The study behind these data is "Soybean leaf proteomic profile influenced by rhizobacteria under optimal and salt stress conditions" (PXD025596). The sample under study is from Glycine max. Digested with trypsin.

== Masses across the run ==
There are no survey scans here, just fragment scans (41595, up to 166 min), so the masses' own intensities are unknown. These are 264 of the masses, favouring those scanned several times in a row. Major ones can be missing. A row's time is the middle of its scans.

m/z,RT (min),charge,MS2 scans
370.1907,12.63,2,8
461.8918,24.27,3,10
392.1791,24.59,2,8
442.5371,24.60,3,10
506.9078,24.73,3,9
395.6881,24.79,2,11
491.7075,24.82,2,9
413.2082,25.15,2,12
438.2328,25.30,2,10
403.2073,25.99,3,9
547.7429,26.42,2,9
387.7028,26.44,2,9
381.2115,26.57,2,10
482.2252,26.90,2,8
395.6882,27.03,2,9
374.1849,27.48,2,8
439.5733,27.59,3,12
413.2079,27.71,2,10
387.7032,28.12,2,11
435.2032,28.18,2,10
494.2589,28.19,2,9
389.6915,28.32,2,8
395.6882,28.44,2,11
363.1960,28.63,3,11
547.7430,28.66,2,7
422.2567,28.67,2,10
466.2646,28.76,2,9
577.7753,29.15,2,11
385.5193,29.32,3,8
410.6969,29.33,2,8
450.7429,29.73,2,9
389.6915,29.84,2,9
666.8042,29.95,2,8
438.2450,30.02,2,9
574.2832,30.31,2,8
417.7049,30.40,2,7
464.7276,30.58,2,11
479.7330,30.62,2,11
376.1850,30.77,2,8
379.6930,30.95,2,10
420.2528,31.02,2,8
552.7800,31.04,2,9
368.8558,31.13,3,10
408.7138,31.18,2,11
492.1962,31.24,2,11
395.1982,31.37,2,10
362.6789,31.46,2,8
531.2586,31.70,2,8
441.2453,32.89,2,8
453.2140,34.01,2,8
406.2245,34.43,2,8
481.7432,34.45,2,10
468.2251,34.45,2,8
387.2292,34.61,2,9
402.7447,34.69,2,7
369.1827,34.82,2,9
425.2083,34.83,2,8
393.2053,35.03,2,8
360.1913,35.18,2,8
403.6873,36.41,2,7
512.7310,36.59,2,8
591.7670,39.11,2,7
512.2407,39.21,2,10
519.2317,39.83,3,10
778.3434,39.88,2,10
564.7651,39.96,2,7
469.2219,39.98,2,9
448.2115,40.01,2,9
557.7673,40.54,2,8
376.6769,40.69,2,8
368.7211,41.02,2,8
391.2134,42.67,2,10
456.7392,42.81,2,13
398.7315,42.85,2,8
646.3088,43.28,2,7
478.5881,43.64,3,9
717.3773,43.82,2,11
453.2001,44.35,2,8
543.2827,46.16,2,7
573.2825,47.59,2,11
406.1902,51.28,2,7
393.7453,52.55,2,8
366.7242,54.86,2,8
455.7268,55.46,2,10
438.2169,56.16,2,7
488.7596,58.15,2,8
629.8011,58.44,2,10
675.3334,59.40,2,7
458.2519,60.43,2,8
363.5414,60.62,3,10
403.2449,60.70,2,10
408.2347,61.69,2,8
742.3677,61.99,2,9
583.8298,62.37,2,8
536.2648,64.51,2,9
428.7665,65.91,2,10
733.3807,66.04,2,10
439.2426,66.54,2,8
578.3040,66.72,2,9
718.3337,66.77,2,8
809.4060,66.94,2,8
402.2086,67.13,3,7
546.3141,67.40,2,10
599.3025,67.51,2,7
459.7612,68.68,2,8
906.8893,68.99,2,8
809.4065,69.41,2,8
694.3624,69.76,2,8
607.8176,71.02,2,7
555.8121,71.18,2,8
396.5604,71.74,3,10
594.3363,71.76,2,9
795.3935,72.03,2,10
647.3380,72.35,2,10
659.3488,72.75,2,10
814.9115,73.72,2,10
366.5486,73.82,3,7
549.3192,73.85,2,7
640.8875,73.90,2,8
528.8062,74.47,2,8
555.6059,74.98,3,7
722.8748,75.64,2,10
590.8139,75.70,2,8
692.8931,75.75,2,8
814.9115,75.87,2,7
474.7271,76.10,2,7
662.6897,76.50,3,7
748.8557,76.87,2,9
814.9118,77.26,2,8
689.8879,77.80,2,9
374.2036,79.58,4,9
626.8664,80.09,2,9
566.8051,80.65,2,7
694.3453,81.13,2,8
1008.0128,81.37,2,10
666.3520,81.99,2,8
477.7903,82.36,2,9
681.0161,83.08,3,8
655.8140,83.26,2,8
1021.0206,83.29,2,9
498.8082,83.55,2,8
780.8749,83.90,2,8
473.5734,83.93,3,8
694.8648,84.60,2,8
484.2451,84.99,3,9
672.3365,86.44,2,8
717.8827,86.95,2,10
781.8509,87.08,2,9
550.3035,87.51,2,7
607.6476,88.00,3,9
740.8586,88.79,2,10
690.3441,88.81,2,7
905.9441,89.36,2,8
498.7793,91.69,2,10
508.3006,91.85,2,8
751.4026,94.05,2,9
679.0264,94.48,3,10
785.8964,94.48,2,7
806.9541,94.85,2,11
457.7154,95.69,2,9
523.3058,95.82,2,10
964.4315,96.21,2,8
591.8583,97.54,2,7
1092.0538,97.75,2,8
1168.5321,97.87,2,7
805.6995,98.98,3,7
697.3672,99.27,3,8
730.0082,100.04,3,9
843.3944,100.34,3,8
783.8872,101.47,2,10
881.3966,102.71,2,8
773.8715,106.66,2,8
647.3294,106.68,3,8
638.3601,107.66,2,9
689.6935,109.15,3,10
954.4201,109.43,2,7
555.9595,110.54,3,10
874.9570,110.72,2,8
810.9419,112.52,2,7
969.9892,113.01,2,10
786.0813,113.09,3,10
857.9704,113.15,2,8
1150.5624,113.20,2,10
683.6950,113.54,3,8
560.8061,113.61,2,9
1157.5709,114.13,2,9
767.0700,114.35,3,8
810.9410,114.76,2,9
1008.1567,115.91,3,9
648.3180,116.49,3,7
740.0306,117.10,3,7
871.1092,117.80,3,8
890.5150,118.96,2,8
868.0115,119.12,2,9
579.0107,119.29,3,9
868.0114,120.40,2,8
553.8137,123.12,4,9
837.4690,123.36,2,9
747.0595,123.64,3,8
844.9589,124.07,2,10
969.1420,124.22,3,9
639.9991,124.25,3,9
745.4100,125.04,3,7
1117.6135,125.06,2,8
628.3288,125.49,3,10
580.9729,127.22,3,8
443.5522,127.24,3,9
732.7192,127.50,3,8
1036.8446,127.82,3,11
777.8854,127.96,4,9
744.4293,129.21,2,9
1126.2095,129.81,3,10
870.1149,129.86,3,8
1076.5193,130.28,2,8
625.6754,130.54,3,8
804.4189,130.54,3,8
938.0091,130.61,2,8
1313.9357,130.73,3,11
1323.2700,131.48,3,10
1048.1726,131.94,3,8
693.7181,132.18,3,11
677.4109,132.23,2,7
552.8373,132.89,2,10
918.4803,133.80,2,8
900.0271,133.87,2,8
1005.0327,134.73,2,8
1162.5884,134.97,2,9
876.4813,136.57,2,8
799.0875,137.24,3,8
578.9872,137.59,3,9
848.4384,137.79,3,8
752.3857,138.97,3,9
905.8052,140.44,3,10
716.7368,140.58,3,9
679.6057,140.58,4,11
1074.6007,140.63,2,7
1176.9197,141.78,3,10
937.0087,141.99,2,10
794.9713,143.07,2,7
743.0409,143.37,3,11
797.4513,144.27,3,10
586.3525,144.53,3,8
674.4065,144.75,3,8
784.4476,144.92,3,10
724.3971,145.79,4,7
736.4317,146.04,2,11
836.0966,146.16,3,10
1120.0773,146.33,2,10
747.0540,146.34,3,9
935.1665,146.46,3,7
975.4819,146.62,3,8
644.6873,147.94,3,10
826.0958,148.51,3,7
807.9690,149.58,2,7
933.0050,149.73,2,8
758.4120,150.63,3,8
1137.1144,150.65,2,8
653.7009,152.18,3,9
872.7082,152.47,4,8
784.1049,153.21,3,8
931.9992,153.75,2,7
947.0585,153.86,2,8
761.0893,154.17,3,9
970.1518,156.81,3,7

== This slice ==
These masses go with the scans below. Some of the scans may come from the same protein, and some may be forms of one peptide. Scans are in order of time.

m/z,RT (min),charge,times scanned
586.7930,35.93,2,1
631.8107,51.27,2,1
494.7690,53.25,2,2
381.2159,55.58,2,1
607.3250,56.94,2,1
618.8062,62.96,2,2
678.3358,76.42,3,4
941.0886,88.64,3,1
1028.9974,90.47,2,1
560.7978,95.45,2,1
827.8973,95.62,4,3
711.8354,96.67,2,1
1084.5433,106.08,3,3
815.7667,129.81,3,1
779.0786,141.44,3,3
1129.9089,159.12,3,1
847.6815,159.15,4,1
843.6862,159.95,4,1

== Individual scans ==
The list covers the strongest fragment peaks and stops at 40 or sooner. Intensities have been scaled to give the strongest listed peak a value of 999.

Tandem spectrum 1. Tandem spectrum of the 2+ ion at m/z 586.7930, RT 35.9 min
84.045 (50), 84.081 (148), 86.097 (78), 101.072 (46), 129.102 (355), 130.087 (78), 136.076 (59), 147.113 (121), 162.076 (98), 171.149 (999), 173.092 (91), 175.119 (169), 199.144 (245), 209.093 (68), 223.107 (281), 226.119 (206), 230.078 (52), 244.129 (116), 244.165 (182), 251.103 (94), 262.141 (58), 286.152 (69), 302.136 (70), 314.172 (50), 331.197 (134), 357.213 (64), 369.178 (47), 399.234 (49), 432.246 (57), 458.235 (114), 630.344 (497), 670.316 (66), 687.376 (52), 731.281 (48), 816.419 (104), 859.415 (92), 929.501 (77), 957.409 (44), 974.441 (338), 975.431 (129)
Candidate: VVDNDPTTSPK [very high, 99%]
Protein: Protein CDI (LOC100798782, I1JAP5)
Labelled peaks: 84.08 imm. K-NH3, 129.10 y1-H2O+, 130.09 y1-NH3+, 147.11 y1+, 171.15 a2+, 199.14 b2+, 230.08 internal-DN, 244.17 y2+, 314.17 b3+, 331.20 y3+, 432.25 y4+, 630.34 y6+, 859.42 y8+, 957.41 y9-NH3+, 974.44 y9+

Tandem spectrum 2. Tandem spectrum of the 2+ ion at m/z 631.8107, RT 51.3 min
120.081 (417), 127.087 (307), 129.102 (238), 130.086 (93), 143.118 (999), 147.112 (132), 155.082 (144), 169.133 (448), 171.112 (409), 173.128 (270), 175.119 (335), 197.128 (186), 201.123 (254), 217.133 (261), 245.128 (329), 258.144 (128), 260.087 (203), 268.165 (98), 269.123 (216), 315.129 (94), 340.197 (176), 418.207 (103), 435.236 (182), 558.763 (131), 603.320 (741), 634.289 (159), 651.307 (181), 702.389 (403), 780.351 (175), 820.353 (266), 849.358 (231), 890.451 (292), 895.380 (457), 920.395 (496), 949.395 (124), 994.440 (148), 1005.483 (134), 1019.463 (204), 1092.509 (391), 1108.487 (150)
Candidate: AVSDGMVGQTAAR [very high, 99%]
Protein: RuvB-like helicase (LOC100799329, I1N048)
Labelled peaks: 143.12 a2+, 171.11 b2+, 175.12 y1+, 258.14 b3+, 260.09 internal-SDG, 603.32 y6+, 702.39 y7+, 890.45 y9+, 1005.48 y10+, 1092.51 y11+
Probable second peptide in the scan: GPNVDESEPYR (2+), giving 155.08 b2+, 269.12 b3+, 435.24 y3+, 651.31 y5+, 780.35 y6+, 895.38 y7+, 994.44 y8+, 1108.49 y9+

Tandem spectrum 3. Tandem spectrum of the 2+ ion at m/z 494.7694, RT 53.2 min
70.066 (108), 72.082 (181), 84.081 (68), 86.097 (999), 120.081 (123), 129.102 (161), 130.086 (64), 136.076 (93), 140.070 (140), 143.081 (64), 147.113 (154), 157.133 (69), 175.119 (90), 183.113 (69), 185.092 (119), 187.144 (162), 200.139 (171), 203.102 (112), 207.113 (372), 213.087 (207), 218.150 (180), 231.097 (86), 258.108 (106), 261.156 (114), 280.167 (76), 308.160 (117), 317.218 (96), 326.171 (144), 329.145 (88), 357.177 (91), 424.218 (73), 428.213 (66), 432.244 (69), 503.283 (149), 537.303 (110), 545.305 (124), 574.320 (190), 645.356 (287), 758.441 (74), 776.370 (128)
Candidate: ETLAAADVAK [very high, 99%]
Protein: 1,4-alpha-glucan-branching enzyme 1, chloroplastic/amyloplastic (LOC100792499, K7KHN1)
Labelled peaks: 72.08 imm. V, 84.08 imm. K-NH3, 86.10 imm. L/I, 129.10 y1-H2O+, 130.09 y1-NH3+, 143.08 internal-AA, 147.11 y1+, 200.14 y2-H2O+, 203.10 a2+, 213.09 b2-H2O+, 218.15 y2+, 231.10 b2+, 258.11 internal-AAD, 317.22 y3+, 326.17 b3-H2O+, 329.15 internal-AAAD, 357.18 internal-AADV, 432.24 y4+, 503.28 y5+, 574.32 y6+, 645.36 y7+, 758.44 y8+

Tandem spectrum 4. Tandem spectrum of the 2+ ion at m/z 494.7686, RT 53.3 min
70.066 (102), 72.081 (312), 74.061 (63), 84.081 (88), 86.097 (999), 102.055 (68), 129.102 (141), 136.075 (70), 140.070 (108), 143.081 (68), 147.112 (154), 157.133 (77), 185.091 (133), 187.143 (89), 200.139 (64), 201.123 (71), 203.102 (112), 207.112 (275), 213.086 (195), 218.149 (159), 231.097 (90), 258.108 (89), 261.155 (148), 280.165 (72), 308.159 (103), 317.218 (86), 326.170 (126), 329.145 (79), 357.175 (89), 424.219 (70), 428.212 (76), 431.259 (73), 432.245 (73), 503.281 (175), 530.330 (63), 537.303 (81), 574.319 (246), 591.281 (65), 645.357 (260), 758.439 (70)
Same precursor as scan 3 and at about the same time. The peaks in common include scan 3's y1+, y2+, y3+, y4+, y5+, y6+, y7+ and y8+.
Candidate: ETLAAADVAK [very high, 99%]
Protein: 1,4-alpha-glucan-branching enzyme 1, chloroplastic/amyloplastic (LOC100792499, K7KHN1)
Labelled peaks: 72.08 imm. V, 74.06 imm. T, 84.08 imm. K-NH3, 86.10 imm. L/I, 102.06 a1+, 129.10 y1-H2O+, 143.08 internal-AA, 147.11 y1+, 200.14 y2-H2O+, 201.12 y2-NH3+, 203.10 a2+, 213.09 b2-H2O+, 218.15 y2+, 231.10 b2+, 258.11 internal-AAD, 317.22 y3+, 326.17 b3-H2O+, 329.15 internal-AAAD, 357.18 internal-AADV, 432.25 y4+, 503.28 y5+, 574.32 y6+, 645.36 y7+, 758.44 y8+

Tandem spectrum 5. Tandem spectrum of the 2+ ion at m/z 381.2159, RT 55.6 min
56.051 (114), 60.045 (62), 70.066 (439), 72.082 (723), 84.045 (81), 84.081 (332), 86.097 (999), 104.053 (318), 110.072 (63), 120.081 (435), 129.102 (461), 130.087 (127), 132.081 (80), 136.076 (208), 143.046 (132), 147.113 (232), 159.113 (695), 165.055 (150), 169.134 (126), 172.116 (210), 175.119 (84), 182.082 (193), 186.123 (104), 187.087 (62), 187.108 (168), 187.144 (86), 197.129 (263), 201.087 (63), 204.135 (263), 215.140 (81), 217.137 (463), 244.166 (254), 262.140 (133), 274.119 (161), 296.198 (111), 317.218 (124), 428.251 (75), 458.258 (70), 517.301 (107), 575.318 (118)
Candidate: MIEALGK [moderate, 80%] or anything else [very low, 20%]
Protein: RuvB-like helicase (LOC100799329, I1N048), if the peptide is right
Labelled peaks: 84.05 imm. E-H2O, 84.08 imm. K-NH3, 86.10 imm. L/I, 104.05 imm. M, 129.10 y1-H2O+, 130.09 y1-NH3+, 147.11 y1+, 186.12 y2-H2O+, 187.11 y2-NH3+, 204.14 y2+, 217.14 a2+, 317.22 y3+, 517.30 y5+

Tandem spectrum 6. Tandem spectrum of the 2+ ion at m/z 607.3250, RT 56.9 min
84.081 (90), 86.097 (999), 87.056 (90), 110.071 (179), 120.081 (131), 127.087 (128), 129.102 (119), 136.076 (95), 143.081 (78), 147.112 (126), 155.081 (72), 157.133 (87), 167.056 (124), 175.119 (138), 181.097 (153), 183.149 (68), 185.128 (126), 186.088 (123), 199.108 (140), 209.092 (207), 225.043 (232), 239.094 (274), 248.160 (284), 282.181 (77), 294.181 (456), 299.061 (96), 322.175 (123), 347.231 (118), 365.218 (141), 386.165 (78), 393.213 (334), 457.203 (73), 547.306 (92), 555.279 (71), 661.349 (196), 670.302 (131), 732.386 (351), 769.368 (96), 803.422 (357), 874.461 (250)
Candidate: EPLAAANAEVTK [very high, 99%]
Protein: 1,4-alpha-glucan-branching enzyme 1, chloroplastic/amyloplastic (LOC100792499, K7KHN1)
Labelled peaks: 84.08 imm. K-NH3, 86.10 imm. L/I, 87.06 imm. N, 129.10 y1-H2O+, 143.08 internal-AA, 147.11 y1+, 157.13 internal-LA-CO, 185.13 internal-LA, 186.09 internal-AN, 199.11 a2+, 209.09 b2-H2O+, 248.16 y2+, 282.18 internal-PLA, 322.18 b3-H2O+, 347.23 y3+, 386.17 internal-ANAE, 393.21 b4-H2O+, 547.31 y5+, 661.35 y6+, 732.39 y7+, 803.42 y8+, 874.46 y9+

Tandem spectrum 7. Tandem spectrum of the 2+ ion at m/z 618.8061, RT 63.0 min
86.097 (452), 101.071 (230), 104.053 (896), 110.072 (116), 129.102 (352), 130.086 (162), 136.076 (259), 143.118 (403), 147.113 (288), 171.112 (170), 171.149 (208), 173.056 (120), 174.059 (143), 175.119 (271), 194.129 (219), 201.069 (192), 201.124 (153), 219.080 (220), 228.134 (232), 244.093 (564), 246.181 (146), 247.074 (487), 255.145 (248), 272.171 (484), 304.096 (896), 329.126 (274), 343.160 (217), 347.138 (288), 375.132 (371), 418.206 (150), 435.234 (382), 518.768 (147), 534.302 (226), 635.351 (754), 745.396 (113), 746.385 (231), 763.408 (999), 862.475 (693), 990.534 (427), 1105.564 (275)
Candidate: MDGAVQTVYPR [very high, 99%]
Protein: Protein CDI (LOC100798782, I1JAP5)
Labelled peaks: 101.07 imm. Q, 104.05 imm. M, 136.08 imm. Y, 143.12 internal-AV-CO, 171.11 internal-AV, 173.06 internal-DG, 175.12 y1+, 201.12 internal-TV, 219.08 a2+, 228.13 internal-VQ, 244.09 internal-DGA, 247.07 b2+, 255.15 y2-NH3+, 272.17 y2+, 304.10 b3+, 343.16 internal-DGAV, 347.14 a4+, 375.13 b4+, 418.21 y3-NH3+, 435.23 y3+, 534.30 y4+, 635.35 y5+, 745.40 y6-H2O+, 746.39 y6-NH3+, 763.41 y6+, 862.48 y7+, 990.53 y9+, 1105.56 y10+

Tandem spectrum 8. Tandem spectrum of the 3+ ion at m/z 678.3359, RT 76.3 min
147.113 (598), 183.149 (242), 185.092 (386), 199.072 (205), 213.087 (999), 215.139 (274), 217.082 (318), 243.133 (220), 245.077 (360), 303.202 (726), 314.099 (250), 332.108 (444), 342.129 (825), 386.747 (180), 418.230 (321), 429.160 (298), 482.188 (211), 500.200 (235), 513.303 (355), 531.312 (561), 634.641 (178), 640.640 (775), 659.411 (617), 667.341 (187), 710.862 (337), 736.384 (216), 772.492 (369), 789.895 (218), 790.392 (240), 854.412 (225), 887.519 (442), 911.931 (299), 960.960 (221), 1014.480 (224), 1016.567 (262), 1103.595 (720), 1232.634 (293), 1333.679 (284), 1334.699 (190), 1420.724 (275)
Candidate: IPDESASTESEDIKLDGVK [very high, 99%]
Protein: 1,4-alpha-glucan-branching enzyme 1, chloroplastic/amyloplastic (LOC100792499, K7KHN1)
Labelled peaks: 147.11 y1+, 183.15 a2+, 185.09 internal-PD-CO, 199.07 internal-ES-H2O, 213.09 internal-PD, 217.08 internal-ES, 245.08 internal-DE, 303.20 y3+, 314.10 internal-DES-H2O, 332.11 internal-DES, 342.13 internal-PDE, 386.75 y7++, 418.23 y4+, 429.16 internal-PDES, 500.20 internal-PDESA, 513.30 y5-H2O+, 531.31 y5+, 640.64 y18+++, 659.41 y6+, 667.34 y12++, 710.86 y13++, 772.49 y7+, 789.90 y15++, 790.39 y15++ 13C, 854.41 y16++, 887.52 y8+, 911.93 y17++, 1016.57 y9+, 1103.60 y10+, 1232.63 y11+, 1333.68 y12+, 1420.72 y13+

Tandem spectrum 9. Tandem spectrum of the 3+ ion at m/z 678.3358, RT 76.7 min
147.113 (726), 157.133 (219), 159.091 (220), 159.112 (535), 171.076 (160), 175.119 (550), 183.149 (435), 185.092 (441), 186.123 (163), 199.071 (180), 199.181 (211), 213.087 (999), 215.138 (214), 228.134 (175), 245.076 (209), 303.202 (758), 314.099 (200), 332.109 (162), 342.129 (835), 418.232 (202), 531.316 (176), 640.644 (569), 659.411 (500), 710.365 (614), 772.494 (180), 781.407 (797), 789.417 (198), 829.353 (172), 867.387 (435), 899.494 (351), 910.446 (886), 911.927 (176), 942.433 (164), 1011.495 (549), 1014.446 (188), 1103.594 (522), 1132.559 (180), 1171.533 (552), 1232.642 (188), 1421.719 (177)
Same precursor as scan 8 and at about the same time. Recurring here: that scan's y4+, y5+, y6+, y7+, y10+, y11+, y17++ and y18+++.
Candidate: IPDESASTESEDIKLDGVK [very high, 99%]
Protein: 1,4-alpha-glucan-branching enzyme 1, chloroplastic/amyloplastic (LOC100792499, K7KHN1)
Labelled peaks: 147.11 y1+, 183.15 a2+, 303.20 y3+, 314.10 internal-DES-H2O, 332.11 internal-DES, 342.13 internal-PDE, 418.23 y4+, 531.32 y5+, 640.64 y18+++, 659.41 y6+, 772.49 y7+, 911.93 y17++, 1103.59 y10+, 1232.64 y11+

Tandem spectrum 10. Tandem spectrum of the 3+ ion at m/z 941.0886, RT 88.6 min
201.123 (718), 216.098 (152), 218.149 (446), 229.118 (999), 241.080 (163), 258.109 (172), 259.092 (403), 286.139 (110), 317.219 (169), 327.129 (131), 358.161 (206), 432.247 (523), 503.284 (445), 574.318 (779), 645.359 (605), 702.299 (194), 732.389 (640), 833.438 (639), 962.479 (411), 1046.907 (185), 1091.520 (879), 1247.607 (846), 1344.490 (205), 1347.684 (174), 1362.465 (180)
Candidate: VEESQEDDDNNSLVGVEETSAAADVAK [very high, 99%]
Protein: 1,4-alpha-glucan-branching enzyme 1, chloroplastic/amyloplastic (LOC100792499, K7KHN1)
Labelled peaks: 201.12 a2+, 216.10 internal-SQ, 218.15 y2+, 229.12 b2+, 241.08 internal-EE-H2O, 258.11 internal-QE, 259.09 internal-EE, 286.14 internal-GVE, 317.22 y3+, 358.16 b3+, 432.25 y4+, 503.28 y5+, 574.32 y6+, 645.36 y7+, 702.30 b6+, 732.39 y8+, 833.44 y9+, 962.48 y10+, 1091.52 y11+, 1247.61 y13+, 1344.49 b12-H2O+

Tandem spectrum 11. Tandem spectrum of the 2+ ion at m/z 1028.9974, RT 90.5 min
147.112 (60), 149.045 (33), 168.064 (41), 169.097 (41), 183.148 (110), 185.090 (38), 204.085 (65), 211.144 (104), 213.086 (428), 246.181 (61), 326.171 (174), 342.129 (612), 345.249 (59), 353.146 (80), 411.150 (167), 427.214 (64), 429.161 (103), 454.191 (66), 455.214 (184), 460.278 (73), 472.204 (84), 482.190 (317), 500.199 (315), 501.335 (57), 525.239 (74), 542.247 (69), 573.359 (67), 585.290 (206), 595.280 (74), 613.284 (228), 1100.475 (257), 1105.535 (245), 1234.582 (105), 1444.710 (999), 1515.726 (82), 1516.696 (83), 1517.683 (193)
Candidate: IPDESAPLESEDSNLDVVK [very high, 99%]
Protein: 1,4-alpha-glucan-branching enzyme 1, chloroplastic/amyloplastic (LOC100792499, K7KHN1)
Labelled peaks: 147.11 y1+, 169.10 internal-AP, 183.15 a2+, 185.09 internal-PD-CO, 211.14 b2+, 213.09 internal-PD, 246.18 y2+, 326.17 b3+, 342.13 internal-PDE, 345.25 y3+, 429.16 internal-PDES, 455.21 b4+, 460.28 y4+, 500.20 internal-PDESA, 542.25 b5+, 573.36 y5+, 585.29 a6+, 613.28 b6+, 1105.54 y10+, 1234.58 y11+, 1444.71 y13+

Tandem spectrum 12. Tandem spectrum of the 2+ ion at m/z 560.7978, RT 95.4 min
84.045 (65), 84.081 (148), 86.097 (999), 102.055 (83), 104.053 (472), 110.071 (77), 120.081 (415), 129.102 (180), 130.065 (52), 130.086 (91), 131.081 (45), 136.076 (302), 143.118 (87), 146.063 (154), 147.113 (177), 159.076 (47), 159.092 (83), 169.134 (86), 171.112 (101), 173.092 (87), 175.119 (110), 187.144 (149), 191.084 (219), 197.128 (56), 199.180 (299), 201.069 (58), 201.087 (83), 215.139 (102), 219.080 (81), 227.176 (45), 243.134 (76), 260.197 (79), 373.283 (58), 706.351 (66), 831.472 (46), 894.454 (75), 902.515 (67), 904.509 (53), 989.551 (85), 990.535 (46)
Candidate: MSADTLELLK [very high, 99%]
Protein: ATP phosphoribosyltransferase (LOC100817490, I1JPH8)
Labelled peaks: 84.05 imm. E-H2O, 84.08 imm. K-NH3, 86.10 imm. L/I, 102.06 imm. E, 104.05 imm. M, 129.10 y1-H2O+, 130.09 y1-NH3+, 131.08 internal-SA-CO, 147.11 y1+, 159.08 internal-SA, 187.14 internal-TL-CO, 191.08 a2+, 197.13 internal-TL-H2O, 199.18 internal-LL-CO, 201.07 b2-H2O+, 215.14 internal-TL, 219.08 b2+, 227.18 internal-LL, 243.13 internal-LE, 260.20 y2+, 373.28 y3+, 831.47 y7+, 902.52 y8+, 989.55 y9+

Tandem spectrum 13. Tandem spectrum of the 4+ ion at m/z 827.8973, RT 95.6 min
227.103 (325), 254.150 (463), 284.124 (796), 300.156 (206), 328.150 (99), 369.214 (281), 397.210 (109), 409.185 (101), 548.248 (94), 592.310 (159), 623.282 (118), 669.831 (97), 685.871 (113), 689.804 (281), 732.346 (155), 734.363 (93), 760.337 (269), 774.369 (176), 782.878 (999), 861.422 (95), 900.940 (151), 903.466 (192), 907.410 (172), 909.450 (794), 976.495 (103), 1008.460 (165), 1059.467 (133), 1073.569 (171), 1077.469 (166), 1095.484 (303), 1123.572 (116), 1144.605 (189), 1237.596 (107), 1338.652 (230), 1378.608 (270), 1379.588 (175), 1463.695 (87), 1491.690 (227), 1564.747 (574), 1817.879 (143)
Candidate: VGHDVDHFTSPEGIPGVPETNFNNRPNSFK [very high, 99%]
Protein: 1,4-alpha-glucan-branching enzyme 1, chloroplastic/amyloplastic (LOC100792499, K7KHN1)
Labelled peaks: 227.10 internal-PE, 254.15 internal-PGV, 284.12 internal-PEG, 300.16 internal-EGI, 328.15 internal-PET, 397.21 internal-PEGI, 409.19 b4+, 548.25 b10++, 592.31 y5+, 623.28 b6+, 669.83 y11++, 689.80 b13++, 732.35 a7+, 734.36 y12++, 760.34 b7+, 774.37 y13-NH3++, 782.88 y13++, 900.94 y16-NH3++, 907.41 b8+, 909.45 y16++, 976.50 y8+, 1008.46 b9+, 1077.47 b10-H2O+, 1095.48 b10+, 1123.57 y9+, 1237.60 y10+, 1338.65 y11+, 1378.61 b13+, 1463.70 a14+, 1491.69 b14+, 1564.75 y13+, 1817.88 y16+

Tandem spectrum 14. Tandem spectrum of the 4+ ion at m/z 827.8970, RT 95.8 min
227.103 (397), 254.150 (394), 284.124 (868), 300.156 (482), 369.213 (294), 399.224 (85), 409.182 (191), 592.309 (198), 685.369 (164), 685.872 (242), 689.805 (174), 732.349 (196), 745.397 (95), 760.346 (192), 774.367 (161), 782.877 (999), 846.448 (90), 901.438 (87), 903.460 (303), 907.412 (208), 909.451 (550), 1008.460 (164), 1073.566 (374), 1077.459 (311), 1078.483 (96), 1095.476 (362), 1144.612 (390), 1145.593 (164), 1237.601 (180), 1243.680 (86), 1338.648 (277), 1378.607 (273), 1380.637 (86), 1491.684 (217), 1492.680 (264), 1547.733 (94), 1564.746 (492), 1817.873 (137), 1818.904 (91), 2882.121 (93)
The same precursor as scan 13 and at about the same time. Shared peaks include scan 13's b14+, y5+, y10+, y11+, y13+, y13++, y16+ and y16++.
Candidate: VGHDVDHFTSPEGIPGVPETNFNNRPNSFK [high, 90%]
Protein: 1,4-alpha-glucan-branching enzyme 1, chloroplastic/amyloplastic (LOC100792499, K7KHN1)
Labelled peaks: 227.10 internal-PE, 254.15 internal-PGV, 284.12 internal-PEG, 300.16 internal-EGI, 409.18 b4+, 592.31 y5+, 689.81 b13++, 760.35 b7+, 774.37 y13-NH3++, 782.88 y13++, 907.41 b8+, 909.45 y16++, 1008.46 b9+, 1077.46 b10-H2O+, 1095.48 b10+, 1237.60 y10+, 1338.65 y11+, 1378.61 b13+, 1491.68 b14+, 1492.68 b14+ 13C, 1547.73 y13-NH3+, 1564.75 y13+, 1817.87 y16+

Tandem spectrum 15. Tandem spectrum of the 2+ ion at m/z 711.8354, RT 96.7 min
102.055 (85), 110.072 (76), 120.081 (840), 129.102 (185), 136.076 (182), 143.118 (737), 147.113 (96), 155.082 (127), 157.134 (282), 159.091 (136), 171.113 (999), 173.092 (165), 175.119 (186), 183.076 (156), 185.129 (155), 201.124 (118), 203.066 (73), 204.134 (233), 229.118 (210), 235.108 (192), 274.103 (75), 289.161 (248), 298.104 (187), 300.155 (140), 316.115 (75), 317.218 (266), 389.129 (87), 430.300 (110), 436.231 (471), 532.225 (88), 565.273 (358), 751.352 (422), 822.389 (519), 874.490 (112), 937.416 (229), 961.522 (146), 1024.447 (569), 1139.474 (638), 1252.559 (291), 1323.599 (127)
Candidate: VALDSDAWEFGGR [very high, 99%]
Protein: 1,4-alpha-glucan-branching enzyme 1, chloroplastic/amyloplastic (LOC100792499, K7KHN1)
Labelled peaks: 102.06 imm. E, 120.08 imm. F, 143.12 a2+, 157.13 internal-AL-CO, 159.09 imm. W, 171.11 b2+, 175.12 y1+, 185.13 internal-AL, 201.12 internal-LD-CO, 203.07 internal-DS, 229.12 internal-LD, 274.10 internal-SDA, 289.16 y3+, 300.16 internal-ALD, 389.13 internal-DSDA, 436.23 y4+, 565.27 y5+, 751.35 y6+, 822.39 y7+, 937.42 y8+, 1024.45 y9+, 1139.47 y10+, 1252.56 y11+, 1323.60 y12+
Probable second peptide in the scan: EADFSTDDIILGK (2+), giving 147.11 y1+, 204.13 y2+, 316.12 b3+, 317.22 y3+, 430.30 y4+, 874.49 y8+, 961.52 y9+

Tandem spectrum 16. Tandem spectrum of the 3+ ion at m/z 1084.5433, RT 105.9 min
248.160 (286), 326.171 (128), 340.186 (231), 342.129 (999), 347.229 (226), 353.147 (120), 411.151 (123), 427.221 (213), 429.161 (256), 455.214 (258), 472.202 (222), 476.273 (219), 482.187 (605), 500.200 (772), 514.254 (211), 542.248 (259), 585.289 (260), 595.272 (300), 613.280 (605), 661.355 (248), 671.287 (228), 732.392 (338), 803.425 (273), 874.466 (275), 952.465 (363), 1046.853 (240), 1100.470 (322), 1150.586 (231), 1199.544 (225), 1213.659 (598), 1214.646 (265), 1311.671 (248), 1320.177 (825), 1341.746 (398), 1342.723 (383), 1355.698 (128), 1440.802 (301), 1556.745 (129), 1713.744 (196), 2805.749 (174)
Compared with scan 11, the neutral mass is about 1194.63 Da heavier. The peaks in common include that scan's b3+, b4+, b5+ and b6+. Moved by the same mass: that scan's y1+ to 1341.75 (y13+ here), y2+ to 1440.80 (y14+ here).
Candidate: IPDESAPLESEDSNLDVVKEPLAAANAEVTK [very high, 99%]
Protein: 1,4-alpha-glucan-branching enzyme 1, chloroplastic/amyloplastic (LOC100792499, K7KHN1)
Labelled peaks: 248.16 y2+, 326.17 b3+, 340.19 internal-PLE, 342.13 internal-PDE, 347.23 y3+, 427.22 a4+, 429.16 internal-PDES, 455.21 b4+, 476.27 y4+, 500.20 internal-PDESA, 514.25 a5+, 542.25 b5+, 585.29 a6+, 595.27 b6-H2O+, 613.28 b6+, 661.36 y6+, 671.29 internal-PLESED, 732.39 y7+, 803.43 y8+, 874.47 y9+, 952.47 b9+, 1046.85 y30+++, 1150.59 y22++, 1213.66 y12+, 1311.67 y25-NH3++, 1320.18 y25++, 1341.75 y13+, 1355.70 y26++, 1440.80 y14+

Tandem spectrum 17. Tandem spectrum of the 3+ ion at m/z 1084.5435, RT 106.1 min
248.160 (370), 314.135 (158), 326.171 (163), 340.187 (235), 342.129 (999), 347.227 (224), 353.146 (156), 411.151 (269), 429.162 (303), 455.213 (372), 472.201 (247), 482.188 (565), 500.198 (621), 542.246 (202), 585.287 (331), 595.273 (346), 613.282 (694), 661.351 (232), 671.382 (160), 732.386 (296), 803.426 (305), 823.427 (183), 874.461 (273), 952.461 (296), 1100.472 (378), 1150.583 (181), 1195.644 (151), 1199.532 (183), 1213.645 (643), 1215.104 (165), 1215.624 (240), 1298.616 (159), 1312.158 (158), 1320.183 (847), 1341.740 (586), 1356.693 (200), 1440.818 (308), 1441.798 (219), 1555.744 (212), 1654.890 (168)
Same precursor as scan 16 and at about the same time. Shared peaks include scan 16's y7+, y8+, y9+, y12+, y13+, y14+, y22++ and y25++.
Candidate: IPDESAPLESEDSNLDVVKEPLAAANAEVTK [very high, 99%]
Protein: 1,4-alpha-glucan-branching enzyme 1, chloroplastic/amyloplastic (LOC100792499, K7KHN1)
Labelled peaks: 248.16 y2+, 326.17 b3+, 340.19 internal-PLE, 342.13 internal-PDE, 347.23 y3+, 429.16 internal-PDES, 455.21 b4+, 500.20 internal-PDESA, 542.25 b5+, 585.29 a6+, 595.27 b6-H2O+, 613.28 b6+, 661.35 y6+, 732.39 y7+, 803.43 y8+, 823.43 b8+, 874.46 y9+, 952.46 b9+, 1150.58 y22++, 1213.65 y12+, 1215.10 y23++, 1320.18 y25++, 1341.74 y13+, 1440.82 y14+, 1654.89 y16+

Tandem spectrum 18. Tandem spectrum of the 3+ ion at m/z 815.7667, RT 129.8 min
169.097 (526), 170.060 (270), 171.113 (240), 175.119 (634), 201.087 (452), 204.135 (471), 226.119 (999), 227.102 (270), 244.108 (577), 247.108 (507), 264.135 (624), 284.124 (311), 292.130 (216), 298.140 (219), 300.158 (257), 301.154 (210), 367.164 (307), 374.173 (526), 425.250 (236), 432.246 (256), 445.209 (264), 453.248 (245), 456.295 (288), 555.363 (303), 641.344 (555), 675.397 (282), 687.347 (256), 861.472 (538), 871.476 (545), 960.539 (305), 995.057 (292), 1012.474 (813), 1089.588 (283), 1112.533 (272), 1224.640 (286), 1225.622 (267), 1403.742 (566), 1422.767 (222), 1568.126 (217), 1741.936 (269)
Candidate: QYVAEIPQLSNLEVWFQRPK [high, 90%]
Protein: ATP phosphoribosyltransferase (LOC100817490, I1JPH8)
Labelled peaks: 264.14 a2+, 292.13 b2+, 300.16 internal-VAE, 374.17 b3-NH3+, 445.21 b4-NH3+, 675.40 y5+, 861.47 y6+, 871.48 y14++, 960.54 y7+, 1089.59 y8+, 1225.62 b11-H2O+, 1403.74 y11+, 1741.94 y14+

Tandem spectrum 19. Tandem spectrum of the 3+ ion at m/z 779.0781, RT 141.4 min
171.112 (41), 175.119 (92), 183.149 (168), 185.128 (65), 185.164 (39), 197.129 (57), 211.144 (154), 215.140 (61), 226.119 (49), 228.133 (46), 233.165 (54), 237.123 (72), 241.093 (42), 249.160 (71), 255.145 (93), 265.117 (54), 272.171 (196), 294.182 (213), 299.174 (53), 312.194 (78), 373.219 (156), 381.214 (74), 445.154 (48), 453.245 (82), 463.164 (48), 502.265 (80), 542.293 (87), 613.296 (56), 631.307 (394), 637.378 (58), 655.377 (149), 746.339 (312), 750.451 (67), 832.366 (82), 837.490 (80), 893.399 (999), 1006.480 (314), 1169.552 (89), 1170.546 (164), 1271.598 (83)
Candidate: AIGGSGVLISPLTYIFDEETPR [very high, 99%]
Protein: ATP phosphoribosyltransferase (LOC100817490, I1JPH8)
Labelled peaks: 171.11 internal-IG, 175.12 y1+, 183.15 internal-PL-CO, 185.13 b2+, 197.13 internal-LT-H2O, 211.14 internal-PL, 215.14 internal-LT, 228.13 internal-IGG, 237.12 internal-TY-CO, 255.15 y2-NH3+, 265.12 internal-TY, 272.17 y2+, 294.18 internal-PLT-H2O, 299.17 b4+, 312.19 internal-PLT, 373.22 y3+, 502.27 y4+, 542.29 b7+, 613.30 y5-H2O+, 631.31 y5+, 637.38 b8-H2O+, 655.38 b8+, 746.34 y6+, 750.45 b9-H2O+, 837.49 b10-H2O+, 893.40 y7+, 1006.48 y8+, 1169.55 y9+

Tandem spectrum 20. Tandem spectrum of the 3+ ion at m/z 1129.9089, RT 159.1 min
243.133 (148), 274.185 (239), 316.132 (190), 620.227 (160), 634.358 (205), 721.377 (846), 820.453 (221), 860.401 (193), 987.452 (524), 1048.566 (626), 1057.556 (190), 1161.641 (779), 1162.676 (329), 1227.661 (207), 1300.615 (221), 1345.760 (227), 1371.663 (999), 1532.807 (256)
Candidate: HVTFSTADGALEAAPAM[Oxidation]GIADAILDLVSSGTTLR [high, 90%]
Protein: ATP phosphoribosyltransferase (LOC100817490, I1JPH8)
Labelled peaks: 243.13 b4++, 316.13 internal-PAM[Oxidation], 634.36 y6+, 721.38 y7+, 820.45 y8+, 987.45 b10+, 1048.57 y10+, 1161.64 y11+, 1227.66 y25-H2O++, 1300.62 b13+, 1345.76 y13+, 1371.66 b14+

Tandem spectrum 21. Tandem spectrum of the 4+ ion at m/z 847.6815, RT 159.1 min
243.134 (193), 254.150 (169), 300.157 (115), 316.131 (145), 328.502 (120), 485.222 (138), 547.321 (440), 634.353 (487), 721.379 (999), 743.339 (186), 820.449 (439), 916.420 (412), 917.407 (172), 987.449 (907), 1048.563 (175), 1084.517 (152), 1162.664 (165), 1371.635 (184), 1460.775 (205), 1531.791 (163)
The same neutral mass as scan 20, at another charge and at about the same time. Shared peaks include that scan's b4++, b10+, b14+, y6+, y7+, y8+ and y10+.
Candidate: HVTFSTADGALEAAPAM[Oxidation]GIADAILDLVSSGTTLR [high, 90%]
Protein: ATP phosphoribosyltransferase (LOC100817490, I1JPH8)
Labelled peaks: 243.13 b4++, 300.16 internal-IAD, 316.13 internal-PAM[Oxidation], 485.22 b10-H2O++, 547.32 y5+, 634.35 y6+, 721.38 y7+, 820.45 y8+, 916.42 b9+, 987.45 b10+, 1048.56 y10+, 1371.64 b14+, 1460.78 y14+

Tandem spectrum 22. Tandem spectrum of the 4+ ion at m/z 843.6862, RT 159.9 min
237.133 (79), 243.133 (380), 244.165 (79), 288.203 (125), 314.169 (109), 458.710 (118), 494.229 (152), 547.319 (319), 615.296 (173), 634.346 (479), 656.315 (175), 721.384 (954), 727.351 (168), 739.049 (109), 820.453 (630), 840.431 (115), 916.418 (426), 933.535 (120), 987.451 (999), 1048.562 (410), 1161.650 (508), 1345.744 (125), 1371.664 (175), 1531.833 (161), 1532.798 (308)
Against scan 21, the neutral mass is about 15.98 Da lighter. Shared peaks include that scan's b9+, b10+, b14+, y5+, y6+, y7+, y8+ and y10+.
Candidate: HVTFSTADGALEAAPAMGIADAILDLVSSGTTLR [high, 90%]
Protein: ATP phosphoribosyltransferase (LOC100817490, I1JPH8)
Labelled peaks: 237.13 b2+, 243.13 b4++, 288.20 y2+, 314.17 internal-ALE, 458.71 b9++, 494.23 b10++, 547.32 y5+, 615.30 b12++, 634.35 y6+, 721.38 y7+, 820.45 y8+, 916.42 b9+, 933.54 y9+, 987.45 b10+, 1048.56 y10+, 1161.65 y11+, 1371.66 b14+, 1531.83 y15+

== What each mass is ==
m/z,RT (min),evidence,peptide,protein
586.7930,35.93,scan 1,VVDNDPTTSPK,Protein CDI (I1JAP5)
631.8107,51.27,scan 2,AVSDGMVGQTAAR,RuvB-like helicase (I1N048)
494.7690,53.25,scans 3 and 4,ETLAAADVAK,"1,4-alpha-glucan-branching enzyme 1, chloroplastic/amyloplastic (K7KHN1)"
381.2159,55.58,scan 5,MIEALGK (uncertain),"RuvB-like helicase (I1N048), if the peptide is right"
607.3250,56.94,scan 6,EPLAAANAEVTK,"1,4-alpha-glucan-branching enzyme 1, chloroplastic/amyloplastic (K7KHN1)"
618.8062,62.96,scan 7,MDGAVQTVYPR,Protein CDI (I1JAP5)
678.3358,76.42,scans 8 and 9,IPDESASTESEDIKLDGVK,"1,4-alpha-glucan-branching enzyme 1, chloroplastic/amyloplastic (K7KHN1)"
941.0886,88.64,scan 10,VEESQEDDDNNSLVGVEETSAAADVAK,"1,4-alpha-glucan-branching enzyme 1, chloroplastic/amyloplastic (K7KHN1)"
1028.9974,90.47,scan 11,IPDESAPLESEDSNLDVVK,"1,4-alpha-glucan-branching enzyme 1, chloroplastic/amyloplastic (K7KHN1)"
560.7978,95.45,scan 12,MSADTLELLK,ATP phosphoribosyltransferase (I1JPH8)
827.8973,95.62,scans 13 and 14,VGHDVDHFTSPEGIPGVPETNFNNRPNSFK,"1,4-alpha-glucan-branching enzyme 1, chloroplastic/amyloplastic (K7KHN1)"
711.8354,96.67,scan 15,VALDSDAWEFGGR,"1,4-alpha-glucan-branching enzyme 1, chloroplastic/amyloplastic (K7KHN1)"
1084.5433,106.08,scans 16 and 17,IPDESAPLESEDSNLDVVKEPLAAANAEVTK,"1,4-alpha-glucan-branching enzyme 1, chloroplastic/amyloplastic (K7KHN1)"
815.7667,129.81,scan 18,QYVAEIPQLSNLEVWFQRPK,ATP phosphoribosyltransferase (I1JPH8)
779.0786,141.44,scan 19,AIGGSGVLISPLTYIFDEETPR,ATP phosphoribosyltransferase (I1JPH8)
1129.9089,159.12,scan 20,HVTFSTADGALEAAPAM[Oxidation]GIADAILDLVSSGTTLR,ATP phosphoribosyltransferase (I1JPH8)
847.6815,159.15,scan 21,HVTFSTADGALEAAPAM[Oxidation]GIADAILDLVSSGTTLR,ATP phosphoribosyltransferase (I1JPH8)
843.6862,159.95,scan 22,HVTFSTADGALEAAPAMGIADAILDLVSSGTTLR,ATP phosphoribosyltransferase (I1JPH8)

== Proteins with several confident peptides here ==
- Scans 1 and 7: 2 peptides of Protein CDI (LOC100798782, I1JAP5). These scans cover residues 145-155 and 214-224 of its 264 residues.
- Scans 3, 4, 6, 8, 9, 10, 11, 13, 14, 15, 16 and 17: 8 peptides of 1,4-alpha-glucan-branching enzyme 1, chloroplastic/amyloplastic (LOC100792499, K7KHN1). These scans cover residues 713-725, 728-757 and 771-857 of its 898 residues.
- Scans 12, 18, 19, 20, 21 and 22: 4 peptides of ATP phosphoribosyltransferase (LOC100817490, I1JPH8). These scans cover residues 50-59, 72-91, 188-221 and 342-363 of its 373 residues.